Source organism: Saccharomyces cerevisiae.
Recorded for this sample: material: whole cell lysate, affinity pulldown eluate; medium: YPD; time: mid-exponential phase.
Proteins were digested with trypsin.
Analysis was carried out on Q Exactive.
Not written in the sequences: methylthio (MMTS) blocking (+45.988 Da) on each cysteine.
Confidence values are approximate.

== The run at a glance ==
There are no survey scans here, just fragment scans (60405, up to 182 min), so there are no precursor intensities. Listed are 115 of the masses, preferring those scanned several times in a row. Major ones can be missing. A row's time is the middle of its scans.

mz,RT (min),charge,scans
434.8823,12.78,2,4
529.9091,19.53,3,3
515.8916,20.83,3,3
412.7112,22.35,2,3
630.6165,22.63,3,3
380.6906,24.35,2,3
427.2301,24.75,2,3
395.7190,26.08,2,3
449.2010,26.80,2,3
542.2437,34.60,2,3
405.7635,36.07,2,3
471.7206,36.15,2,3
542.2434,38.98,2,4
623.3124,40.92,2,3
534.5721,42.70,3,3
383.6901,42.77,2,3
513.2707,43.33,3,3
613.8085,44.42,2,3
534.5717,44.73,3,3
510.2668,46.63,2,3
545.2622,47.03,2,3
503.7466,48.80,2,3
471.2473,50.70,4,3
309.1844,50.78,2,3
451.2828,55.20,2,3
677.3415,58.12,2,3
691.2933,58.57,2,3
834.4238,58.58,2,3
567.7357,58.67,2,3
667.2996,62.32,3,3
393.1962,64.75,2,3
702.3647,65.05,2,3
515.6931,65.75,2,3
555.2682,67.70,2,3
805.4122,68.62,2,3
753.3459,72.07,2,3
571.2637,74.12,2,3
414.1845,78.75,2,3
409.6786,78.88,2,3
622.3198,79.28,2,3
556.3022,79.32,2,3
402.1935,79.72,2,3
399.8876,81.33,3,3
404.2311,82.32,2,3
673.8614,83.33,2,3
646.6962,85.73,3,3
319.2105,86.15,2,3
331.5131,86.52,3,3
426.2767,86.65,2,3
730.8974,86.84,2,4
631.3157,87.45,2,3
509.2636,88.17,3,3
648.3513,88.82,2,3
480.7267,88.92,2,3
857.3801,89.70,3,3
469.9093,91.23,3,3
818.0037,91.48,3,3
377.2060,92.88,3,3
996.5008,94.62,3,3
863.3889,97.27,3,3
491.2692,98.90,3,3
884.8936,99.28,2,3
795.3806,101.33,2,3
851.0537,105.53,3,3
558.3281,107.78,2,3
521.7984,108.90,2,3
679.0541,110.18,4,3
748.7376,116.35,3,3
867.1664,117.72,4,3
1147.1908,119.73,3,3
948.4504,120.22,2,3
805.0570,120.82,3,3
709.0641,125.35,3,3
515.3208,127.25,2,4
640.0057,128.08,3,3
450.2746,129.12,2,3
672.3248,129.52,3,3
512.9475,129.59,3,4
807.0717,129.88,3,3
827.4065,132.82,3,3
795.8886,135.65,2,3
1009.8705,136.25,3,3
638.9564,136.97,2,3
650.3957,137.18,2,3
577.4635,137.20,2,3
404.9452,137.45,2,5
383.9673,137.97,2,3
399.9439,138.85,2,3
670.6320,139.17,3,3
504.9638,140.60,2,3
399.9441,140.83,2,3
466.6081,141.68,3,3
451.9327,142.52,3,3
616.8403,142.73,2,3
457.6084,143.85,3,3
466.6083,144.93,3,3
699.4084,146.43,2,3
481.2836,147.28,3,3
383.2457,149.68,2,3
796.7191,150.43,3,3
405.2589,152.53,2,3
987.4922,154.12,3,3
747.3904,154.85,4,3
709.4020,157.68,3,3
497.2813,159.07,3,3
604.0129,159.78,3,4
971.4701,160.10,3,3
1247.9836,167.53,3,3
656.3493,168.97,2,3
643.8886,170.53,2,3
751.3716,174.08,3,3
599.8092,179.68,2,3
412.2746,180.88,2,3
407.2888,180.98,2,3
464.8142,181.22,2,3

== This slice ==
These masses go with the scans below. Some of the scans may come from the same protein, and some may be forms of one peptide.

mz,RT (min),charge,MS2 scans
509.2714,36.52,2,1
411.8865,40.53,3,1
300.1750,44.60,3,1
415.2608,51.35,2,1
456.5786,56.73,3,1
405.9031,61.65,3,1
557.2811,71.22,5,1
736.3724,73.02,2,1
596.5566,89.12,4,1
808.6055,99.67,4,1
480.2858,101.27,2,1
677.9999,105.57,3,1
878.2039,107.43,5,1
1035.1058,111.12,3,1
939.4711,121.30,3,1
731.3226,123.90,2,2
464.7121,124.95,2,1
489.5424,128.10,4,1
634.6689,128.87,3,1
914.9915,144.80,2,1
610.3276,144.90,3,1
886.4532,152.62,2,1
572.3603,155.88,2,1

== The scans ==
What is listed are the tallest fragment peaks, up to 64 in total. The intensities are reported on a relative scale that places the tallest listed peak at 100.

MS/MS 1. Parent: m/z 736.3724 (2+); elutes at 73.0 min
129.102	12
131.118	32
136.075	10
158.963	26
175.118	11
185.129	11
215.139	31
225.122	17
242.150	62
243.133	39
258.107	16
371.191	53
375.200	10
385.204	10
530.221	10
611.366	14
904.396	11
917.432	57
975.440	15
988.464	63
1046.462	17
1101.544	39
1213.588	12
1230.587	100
Ranking:
#1 IQELADEQQELR (0.90)
Labelled peaks:
ion	m/z
y1	175.12
y7	917.43
y8	988.46
y9	1101.54
y10	1230.59
b2	242.15
b3	371.19
b2-NH3	225.12
internal LA	185.13
internal EL-CO	215.14
internal EL	243.13
internal QE	258.11

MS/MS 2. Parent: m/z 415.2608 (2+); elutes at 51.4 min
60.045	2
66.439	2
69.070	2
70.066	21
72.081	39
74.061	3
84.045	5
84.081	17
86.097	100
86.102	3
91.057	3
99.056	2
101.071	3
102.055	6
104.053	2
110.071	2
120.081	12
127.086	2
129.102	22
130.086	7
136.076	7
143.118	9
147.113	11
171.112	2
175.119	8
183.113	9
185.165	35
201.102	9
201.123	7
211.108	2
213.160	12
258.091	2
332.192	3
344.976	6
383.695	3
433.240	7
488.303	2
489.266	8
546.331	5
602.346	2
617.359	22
Ranking:
#1 IVALTNAK (0.98)
Labelled peaks:
ion	m/z
y1	147.11
y3	332.19
y4	433.24
y6	617.36
b2	213.16
y1-H2O	129.10
y1-NH3	130.09
y2-NH3	201.12
a2	185.17
internal VA-CO	143.12
internal VA	171.11
imm(V)	72.08
imm(T)	74.06
imm(K-NH3)	84.08
imm(L/I)	86.10

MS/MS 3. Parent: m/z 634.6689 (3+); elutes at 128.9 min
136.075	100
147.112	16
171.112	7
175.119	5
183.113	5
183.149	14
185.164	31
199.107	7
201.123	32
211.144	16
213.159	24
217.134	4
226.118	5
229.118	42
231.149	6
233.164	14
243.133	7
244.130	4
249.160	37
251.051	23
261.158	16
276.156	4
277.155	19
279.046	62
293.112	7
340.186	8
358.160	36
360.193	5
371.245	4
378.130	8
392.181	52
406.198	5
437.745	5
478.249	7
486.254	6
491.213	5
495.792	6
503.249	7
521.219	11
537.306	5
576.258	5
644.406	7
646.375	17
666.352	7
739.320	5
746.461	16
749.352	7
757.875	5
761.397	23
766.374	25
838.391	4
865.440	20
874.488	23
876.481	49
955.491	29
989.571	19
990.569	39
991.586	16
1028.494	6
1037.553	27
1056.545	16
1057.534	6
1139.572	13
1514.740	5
Ranking:
#1 KFLFDDVYLDKEIEK (0.99)
Labelled peaks:
ion	m/z
y1	147.11
y2	276.16
y5	646.38
y6	761.40
y7	874.49
y7(2+)	437.75
y8	1037.55
b6	766.37
b7	865.44
b8	1028.49
b3-H2O	371.25
b6-NH3	749.35
internal FDD	378.13
internal YLD	392.18
internal LDKE	486.25
internal LFDD	491.21
imm(Y)	136.08

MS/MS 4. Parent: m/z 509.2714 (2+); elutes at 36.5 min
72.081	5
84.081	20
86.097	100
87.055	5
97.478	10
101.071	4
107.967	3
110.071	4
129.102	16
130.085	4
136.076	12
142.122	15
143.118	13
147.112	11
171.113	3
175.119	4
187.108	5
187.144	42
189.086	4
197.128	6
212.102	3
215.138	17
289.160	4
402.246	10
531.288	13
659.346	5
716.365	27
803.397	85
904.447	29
Ranking:
#1 ITSGQELNR (0.99)
Labelled peaks:
ion	m/z
y1	175.12
y2	289.16
y3	402.25
y4	531.29
y5	659.35
y6	716.37
y7	803.40
y8	904.45
b2	215.14
b2-H2O	197.13
a2	187.14
internal TS	189.09
imm(L/I)	86.10
imm(N)	87.06
imm(Q)	101.07

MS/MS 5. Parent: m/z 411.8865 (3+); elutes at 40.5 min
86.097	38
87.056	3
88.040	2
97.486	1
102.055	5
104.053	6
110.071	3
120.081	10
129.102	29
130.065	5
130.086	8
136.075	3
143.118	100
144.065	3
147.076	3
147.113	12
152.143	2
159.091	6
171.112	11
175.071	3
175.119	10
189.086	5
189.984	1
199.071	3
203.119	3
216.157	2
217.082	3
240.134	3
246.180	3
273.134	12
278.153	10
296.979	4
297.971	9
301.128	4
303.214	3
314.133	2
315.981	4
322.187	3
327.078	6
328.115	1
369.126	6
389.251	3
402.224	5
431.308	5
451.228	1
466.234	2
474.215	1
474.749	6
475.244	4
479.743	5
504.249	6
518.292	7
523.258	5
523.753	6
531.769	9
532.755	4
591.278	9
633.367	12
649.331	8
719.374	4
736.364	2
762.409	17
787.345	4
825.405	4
Ranking:
#1 GINWESDKKR as its M+1 isotope (0.99)
Labelled peaks:
ion	m/z
y1	175.12
y2	303.21
y3	431.31
y3(2+)	216.16
y5	633.37
y6	762.41
y7(2+)	474.75
y8(2+)	531.77
b2	171.11
y7-NH3(2+)	466.23
y8-NH3(2+)	523.26
a2	143.12
internal ES-CO	189.09
internal ES-H2O	199.07
internal ES	217.08
internal NW-CO	273.13
internal NW	301.13
imm(L/I)	86.10
imm(N)	87.06
imm(D)	88.04
imm(E)	102.06
imm(W)	159.09

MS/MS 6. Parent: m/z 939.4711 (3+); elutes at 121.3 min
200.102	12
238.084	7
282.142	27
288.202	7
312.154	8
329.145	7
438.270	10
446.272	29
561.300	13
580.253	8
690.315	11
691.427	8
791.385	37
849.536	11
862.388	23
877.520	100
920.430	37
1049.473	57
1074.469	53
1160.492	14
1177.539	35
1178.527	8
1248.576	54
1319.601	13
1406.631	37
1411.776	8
Ranking:
#1 VSPRPNLLPTTSFSAAQEETEDSALR (0.90)
Labelled peaks:
ion	m/z
y2	288.20
y4	446.27
y5	561.30
y7	791.39
y8	920.43
y9	1049.47
y10	1177.54
y11	1248.58
y12	1319.60
y13	1406.63
b8	877.52
y10-NH3	1160.49
y10-H2O(2+)	580.25
y16-H2O(2+)	862.39
internal AQ	200.10
internal AQE	329.15
internal PNLL	438.27
internal PRPNLL	691.43

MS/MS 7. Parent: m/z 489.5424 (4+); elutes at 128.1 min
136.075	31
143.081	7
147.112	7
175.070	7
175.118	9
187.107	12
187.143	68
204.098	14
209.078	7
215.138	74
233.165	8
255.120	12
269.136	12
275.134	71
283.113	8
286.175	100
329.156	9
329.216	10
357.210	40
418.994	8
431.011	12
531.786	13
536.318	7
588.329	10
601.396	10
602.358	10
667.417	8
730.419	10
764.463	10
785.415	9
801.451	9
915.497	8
Ranking:
#1 LKIPSQLIFNAQALKDR (0.90)
Labelled peaks:
ion	m/z
y1	175.12
y5	602.36
y6	730.42
y7	801.45
y8	915.50
y9(2+)	531.79
y10(2+)	588.33
b6	667.42

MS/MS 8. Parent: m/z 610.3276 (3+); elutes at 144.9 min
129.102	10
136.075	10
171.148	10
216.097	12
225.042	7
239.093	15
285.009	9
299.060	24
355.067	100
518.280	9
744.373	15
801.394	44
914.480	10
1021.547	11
Ranking:
#1 LTSWIVSQIGPEIEEK (0.90)
Labelled peaks:
ion	m/z
y4	518.28
y6	744.37
y7	801.39
y8	914.48
y1-H2O	129.10

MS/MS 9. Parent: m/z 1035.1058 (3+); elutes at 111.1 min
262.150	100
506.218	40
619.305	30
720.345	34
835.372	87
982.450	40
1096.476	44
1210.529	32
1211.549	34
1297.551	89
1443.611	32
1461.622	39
Ranking:
#1 EFHALEESENEQAEYSNNFDTIEDSR (0.90)
Labelled peaks:
ion	m/z
y2	262.15
y4	506.22
y5	619.31
y6	720.35
y7	835.37
y8	982.45
y9	1096.48
y10	1210.53
y11	1297.55
b12	1443.61

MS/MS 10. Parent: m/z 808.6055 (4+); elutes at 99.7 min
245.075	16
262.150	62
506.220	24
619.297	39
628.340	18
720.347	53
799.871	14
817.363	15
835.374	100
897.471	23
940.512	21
Relative to scan 9, this peptide measures about 128.10 Da heavier. The peaks in common include scan 9's y2, y4, y5, y6 and y7.
Ranking:
#1 KEFHALEESENEQAEYSNNFDTIEDSR (0.60)
Labelled peaks:
ion	m/z
y2	262.15
y4	506.22
y5	619.30
y6	720.35
y7	835.37
y7-H2O	817.36
internal ED	245.08

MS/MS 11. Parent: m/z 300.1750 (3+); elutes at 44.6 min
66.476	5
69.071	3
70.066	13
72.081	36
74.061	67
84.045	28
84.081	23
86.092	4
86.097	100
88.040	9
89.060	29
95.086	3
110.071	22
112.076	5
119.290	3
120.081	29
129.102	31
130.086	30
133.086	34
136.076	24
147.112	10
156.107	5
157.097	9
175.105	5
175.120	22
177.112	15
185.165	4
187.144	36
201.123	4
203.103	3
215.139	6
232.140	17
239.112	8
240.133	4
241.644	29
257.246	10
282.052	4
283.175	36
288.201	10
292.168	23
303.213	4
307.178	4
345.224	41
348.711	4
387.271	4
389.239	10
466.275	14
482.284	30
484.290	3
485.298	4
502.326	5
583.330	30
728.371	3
Ranking:
#1 TTLTHLGR (0.99)
Labelled peaks:
ion	m/z
y1	175.12
y2	232.14
y3	345.22
y4	482.28
y4(2+)	241.64
y5	583.33
y5(2+)	292.17
y6(2+)	348.71
b2	203.10
a1	74.06
a2	175.11
internal TL-CO	187.14
internal TL	215.14
internal TH	239.11
imm(L/I)	86.10
imm(H)	110.07

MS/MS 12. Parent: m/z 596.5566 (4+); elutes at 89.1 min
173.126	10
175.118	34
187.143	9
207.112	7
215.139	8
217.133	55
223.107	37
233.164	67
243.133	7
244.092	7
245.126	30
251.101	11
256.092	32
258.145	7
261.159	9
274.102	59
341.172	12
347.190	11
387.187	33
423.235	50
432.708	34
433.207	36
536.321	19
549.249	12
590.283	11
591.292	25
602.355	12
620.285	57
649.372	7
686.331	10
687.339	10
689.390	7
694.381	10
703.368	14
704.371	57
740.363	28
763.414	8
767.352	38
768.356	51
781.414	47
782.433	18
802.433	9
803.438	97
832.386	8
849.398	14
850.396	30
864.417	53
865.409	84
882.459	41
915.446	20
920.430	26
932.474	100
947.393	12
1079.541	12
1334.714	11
Ranking:
#1 ASYSSSLSHKPQNITSGTITFR as its M+1 isotope (0.90)
Labelled peaks:
ion	m/z
y1	175.12
y3	423.24
y4	536.32
y6	694.38
y7	781.41
y8	882.46
y12	1334.71
y7-H2O	763.41
b17-H2O(2+)	864.42
b18-NH3(2+)	915.45

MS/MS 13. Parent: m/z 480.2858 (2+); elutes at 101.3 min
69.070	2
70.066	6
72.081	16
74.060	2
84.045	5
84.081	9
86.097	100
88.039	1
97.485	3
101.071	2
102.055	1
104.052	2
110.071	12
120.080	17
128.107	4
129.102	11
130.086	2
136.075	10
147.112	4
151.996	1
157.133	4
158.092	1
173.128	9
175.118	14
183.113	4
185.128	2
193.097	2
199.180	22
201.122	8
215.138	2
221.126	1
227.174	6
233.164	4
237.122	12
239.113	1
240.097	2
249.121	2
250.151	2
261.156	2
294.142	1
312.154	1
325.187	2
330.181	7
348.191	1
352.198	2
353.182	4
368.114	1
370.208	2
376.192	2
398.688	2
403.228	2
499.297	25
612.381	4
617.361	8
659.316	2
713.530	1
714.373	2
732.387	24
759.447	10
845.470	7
Ranking:
#1 VTFIPLNR (0.45)
Labelled peaks:
ion	m/z
y1	175.12
y4	499.30
y4(2+)	250.15
y5	612.38
y6	759.45
b2	201.12
b3	348.19
y1-NH3	158.09
b2-H2O	183.11
b3-H2O	330.18
a2	173.13
internal TF-CO	221.13
internal TF	249.12
internal PLN	325.19
imm(P)	70.07
imm(V)	72.08
imm(T)	74.06
imm(L/I)	86.10
imm(F)	120.08

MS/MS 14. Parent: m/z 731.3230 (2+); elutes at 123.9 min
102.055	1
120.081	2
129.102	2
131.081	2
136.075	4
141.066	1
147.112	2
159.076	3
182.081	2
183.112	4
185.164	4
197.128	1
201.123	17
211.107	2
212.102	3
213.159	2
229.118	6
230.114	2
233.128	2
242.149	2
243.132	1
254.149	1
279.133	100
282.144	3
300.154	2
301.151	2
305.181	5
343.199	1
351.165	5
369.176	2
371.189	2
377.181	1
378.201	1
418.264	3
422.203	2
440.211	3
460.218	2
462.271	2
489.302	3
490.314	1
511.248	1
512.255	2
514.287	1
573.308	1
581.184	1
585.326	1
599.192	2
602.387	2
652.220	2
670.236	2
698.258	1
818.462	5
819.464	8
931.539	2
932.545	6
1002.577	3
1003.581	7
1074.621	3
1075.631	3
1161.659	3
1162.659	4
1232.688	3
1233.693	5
Ranking: none found
Several fragments fit a peptide of similar m/z: EVASAALSELALGTK (2+, m/z 730.40): y1 147.11, b2 229.12, b3 300.15, y3 305.18, y4 418.26, y5 489.30, y6 602.39, y8 818.46, y10 1002.58

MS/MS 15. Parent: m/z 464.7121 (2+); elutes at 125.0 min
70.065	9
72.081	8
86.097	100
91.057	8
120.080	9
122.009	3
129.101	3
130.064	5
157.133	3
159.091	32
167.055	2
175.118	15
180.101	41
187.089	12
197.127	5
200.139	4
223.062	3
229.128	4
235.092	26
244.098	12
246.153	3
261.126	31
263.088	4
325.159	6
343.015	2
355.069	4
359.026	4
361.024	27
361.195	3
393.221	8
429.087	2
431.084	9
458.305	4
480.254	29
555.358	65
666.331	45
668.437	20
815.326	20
Ranking:
#1 LCWSFAR (0.99)
Labelled peaks:
ion	m/z
y1	175.12
y2	246.15
y3	393.22
y4	480.25
y5	666.33
y6	815.33
b2	263.09
y2-NH3	229.13
y5-NH3(2+)	325.16
a2	235.09
imm(L/I)	86.10
imm(F)	120.08
imm(W)	159.09

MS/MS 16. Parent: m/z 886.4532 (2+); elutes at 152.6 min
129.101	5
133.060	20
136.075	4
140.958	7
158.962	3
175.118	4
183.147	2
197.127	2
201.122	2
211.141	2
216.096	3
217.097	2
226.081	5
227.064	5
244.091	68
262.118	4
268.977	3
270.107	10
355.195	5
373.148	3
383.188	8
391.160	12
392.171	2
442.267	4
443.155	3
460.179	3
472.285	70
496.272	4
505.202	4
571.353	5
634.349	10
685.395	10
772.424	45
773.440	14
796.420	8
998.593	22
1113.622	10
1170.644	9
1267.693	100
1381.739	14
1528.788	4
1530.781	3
Ranking:
#1 DQFNPGDLLSNVPLSR (0.99)
Labelled peaks:
ion	m/z
y1	175.12
y4	472.29
y5	571.35
y6	685.40
y7	772.42
y9	998.59
y10	1113.62
y11	1170.64
y12	1267.69
y12(2+)	634.35
y13	1381.74
y14	1528.79
b2	244.09
b3	391.16
b4	505.20
b2-H2O	226.08
b2-NH3	227.06
b3-H2O	373.15
a2	216.10
internal VP	197.13
internal LS	201.12
internal FN	262.12
internal PGD	270.11
internal PGDL	383.19
internal PGDLL	496.27

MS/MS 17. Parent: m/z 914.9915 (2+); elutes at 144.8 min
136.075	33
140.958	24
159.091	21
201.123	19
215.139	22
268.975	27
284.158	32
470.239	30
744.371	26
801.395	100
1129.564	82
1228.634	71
Ranking:
#1 LTSWIVSQIGPEIEEK (0.90)
Labelled peaks:
ion	m/z
y6	744.37
y7	801.40
y10	1129.56
y11	1228.63
b2	215.14
b3-H2O	284.16
b4-H2O	470.24
imm(W)	159.09

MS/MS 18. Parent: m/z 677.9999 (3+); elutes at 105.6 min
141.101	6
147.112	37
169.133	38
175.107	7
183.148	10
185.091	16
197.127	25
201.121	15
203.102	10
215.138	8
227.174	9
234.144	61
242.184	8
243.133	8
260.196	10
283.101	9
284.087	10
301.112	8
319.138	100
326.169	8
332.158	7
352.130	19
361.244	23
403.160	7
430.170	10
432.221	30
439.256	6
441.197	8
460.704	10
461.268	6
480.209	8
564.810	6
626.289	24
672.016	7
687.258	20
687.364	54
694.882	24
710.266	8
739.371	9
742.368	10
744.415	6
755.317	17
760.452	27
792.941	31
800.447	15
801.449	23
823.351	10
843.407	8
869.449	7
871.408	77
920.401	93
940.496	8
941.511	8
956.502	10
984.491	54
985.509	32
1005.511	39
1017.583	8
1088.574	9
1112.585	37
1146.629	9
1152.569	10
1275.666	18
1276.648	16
Ranking:
#1 DLRVEEEIKPLDDMDSK (0.99)
Labelled peaks:
ion	m/z
y1	147.11
y2	234.14
y4	480.21
y6	710.27
y7	823.35
y8	920.40
y8(2+)	460.70
b6	742.37
b7	871.41
b8	984.49
b9	1112.59
a2	201.12
a8	956.50
internal PLD	326.17
internal PLDD	441.20
internal PLDDMD	687.26
Likely co-fragmented peptide: QGDFPVIEEEKTQAVTLK (3+, m/z 678.02): y2 260.20, b3 301.11, y3 361.24, y7 760.45, y9 1017.58, y10 1146.63, y11 1275.67

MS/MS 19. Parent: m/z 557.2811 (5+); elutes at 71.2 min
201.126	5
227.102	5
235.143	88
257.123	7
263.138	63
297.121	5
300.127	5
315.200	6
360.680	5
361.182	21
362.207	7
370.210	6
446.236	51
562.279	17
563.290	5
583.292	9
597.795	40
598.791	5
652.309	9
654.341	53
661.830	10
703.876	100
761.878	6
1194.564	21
Ranking:
#1 IANANANTSSNSLSLKPEFTHHPSSR as its M+2 isotope (0.85)
Labelled peaks:
ion	m/z
y4	446.24
y5	583.29
y6(2+)	360.68
y10	1194.56
y10(2+)	597.80
y11(2+)	661.83
y13(2+)	761.88
b4	370.21
b7-NH3	652.31
internal ANA	257.12
internal NAN	300.13
y6(2+) iso1	361.18

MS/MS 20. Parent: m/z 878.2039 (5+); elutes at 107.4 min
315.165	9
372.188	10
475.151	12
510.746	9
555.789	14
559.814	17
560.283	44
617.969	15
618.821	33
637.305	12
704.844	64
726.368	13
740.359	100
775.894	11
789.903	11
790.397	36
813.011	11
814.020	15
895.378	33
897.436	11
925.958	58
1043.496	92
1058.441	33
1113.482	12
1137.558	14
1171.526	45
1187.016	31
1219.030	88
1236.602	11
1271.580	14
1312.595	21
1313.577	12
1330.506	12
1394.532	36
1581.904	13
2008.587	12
Ranking: no confident match

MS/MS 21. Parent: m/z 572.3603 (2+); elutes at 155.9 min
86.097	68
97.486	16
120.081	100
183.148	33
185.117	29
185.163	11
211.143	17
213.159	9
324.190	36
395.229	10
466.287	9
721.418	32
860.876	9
Ranking:
#1 VLPIVNIFTK (0.90)
Labelled peaks:
ion	m/z
y3	395.23
y6	721.42
y8(2+)	466.29
b2	213.16
a2	185.16
internal LP-CO	183.15
internal LP	211.14
imm(L/I)	86.10
imm(F)	120.08

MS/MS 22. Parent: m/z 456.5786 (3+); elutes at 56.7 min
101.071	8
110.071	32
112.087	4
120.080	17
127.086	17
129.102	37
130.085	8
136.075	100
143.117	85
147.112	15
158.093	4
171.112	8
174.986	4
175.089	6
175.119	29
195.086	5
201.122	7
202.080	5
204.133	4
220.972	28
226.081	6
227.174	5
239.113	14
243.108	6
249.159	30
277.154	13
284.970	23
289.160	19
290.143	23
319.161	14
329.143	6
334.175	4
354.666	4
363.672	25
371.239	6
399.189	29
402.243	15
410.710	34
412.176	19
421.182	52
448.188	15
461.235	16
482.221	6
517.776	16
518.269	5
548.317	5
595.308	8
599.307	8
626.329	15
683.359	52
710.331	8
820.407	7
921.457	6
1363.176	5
Ranking:
#1 GIYLTHGSHLGGR (0.99)
Labelled peaks:
ion	m/z
y1	175.12
y3	289.16
y4	402.24
y6	626.33
y7	683.36
y8	820.41
y8(2+)	410.71
y9	921.46
y9(2+)	461.24
y10(2+)	517.78
y11(2+)	599.31
b2	171.11
b3	334.18
y1-NH3	158.09
a2	143.12
internal HG	195.09
internal TH	239.11
internal IY-CO	249.16
internal IY	277.15
imm(H)	110.07
imm(R-NH3)	112.09
imm(Y)	136.08

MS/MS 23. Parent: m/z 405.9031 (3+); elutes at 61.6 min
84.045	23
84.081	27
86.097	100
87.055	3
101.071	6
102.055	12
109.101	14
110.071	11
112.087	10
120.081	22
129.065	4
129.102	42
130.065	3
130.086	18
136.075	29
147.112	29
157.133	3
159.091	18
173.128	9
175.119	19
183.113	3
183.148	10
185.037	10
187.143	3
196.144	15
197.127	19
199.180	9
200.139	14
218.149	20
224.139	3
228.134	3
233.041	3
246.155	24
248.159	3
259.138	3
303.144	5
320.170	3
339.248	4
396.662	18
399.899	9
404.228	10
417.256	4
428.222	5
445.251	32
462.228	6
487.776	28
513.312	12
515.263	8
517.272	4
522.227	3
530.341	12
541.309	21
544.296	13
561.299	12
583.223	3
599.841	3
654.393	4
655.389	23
Ranking: unidentified

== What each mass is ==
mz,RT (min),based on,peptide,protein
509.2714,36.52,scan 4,ITSGQELNR,GGC1
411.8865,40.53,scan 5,GINWESDKKR as its M+1 isotope,LEM3
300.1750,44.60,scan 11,TTLTHLGR,NTE1
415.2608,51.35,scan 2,IVALTNAK,SMC3
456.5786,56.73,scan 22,GIYLTHGSHLGGR,LEM3
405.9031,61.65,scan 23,unassigned,-
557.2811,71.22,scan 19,IANANANTSSNSLSLKPEFTHHPSSR as its M+2 isotope,NTE1
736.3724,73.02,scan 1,IQELADEQQELR,YLR352W
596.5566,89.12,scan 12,ASYSSSLSHKPQNITSGTITFR as its M+1 isotope,NTE1
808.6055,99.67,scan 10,KEFHALEESENEQAEYSNNFDTIEDSR (uncertain),"HNM1, if the peptide is right"
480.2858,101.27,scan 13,VTFIPLNR (only a guess),"SMC3, if the peptide is right"
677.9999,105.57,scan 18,DLRVEEEIKPLDDMDSK,HNM1
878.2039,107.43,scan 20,unassigned,-
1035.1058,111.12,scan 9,EFHALEESENEQAEYSNNFDTIEDSR,HNM1
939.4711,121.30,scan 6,VSPRPNLLPTTSFSAAQEETEDSALR,NTE1
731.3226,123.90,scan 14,unassigned,-
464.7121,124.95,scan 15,LCWSFAR,HNM1
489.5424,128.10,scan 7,LKIPSQLIFNAQALKDR,NUP145
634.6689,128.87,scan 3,KFLFDDVYLDKEIEK,NUP145
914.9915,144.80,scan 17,LTSWIVSQIGPEIEEK,NUP145
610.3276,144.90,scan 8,LTSWIVSQIGPEIEEK,NUP145
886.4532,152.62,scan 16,DQFNPGDLLSNVPLSR,NTE1
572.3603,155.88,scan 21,VLPIVNIFTK,TPO5

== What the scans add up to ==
- Scans 3, 7, 8 and 17: 3 peptides of Nucleoporin NUP145 (NUP145, P49687). These scans cover residues 788-802, 874-889 and 1136-1152 of its 1317 residues.
- Scans 5 and 22: 2 peptides of Phospholipid-transporting ATPase accessory subunit LEM3 (LEM3, P42838). These scans cover residues 263-272 and 358-370 of its 414 residues.
- Scans 6, 11, 12, 16 and 19: 5 peptides of Lysophospholipase NTE1 (NTE1, Q04958). These scans cover residues 535-560, 568-583, 669-694, 1105-1126 and 1164-1171 of its 1679 residues.
- Scans 9, 15 and 18: 3 peptides of Choline transporter (HNM1, P19807). These scans cover residues 27-43, 370-376 and 517-542 of its 563 residues. Scan 10 may belong here too.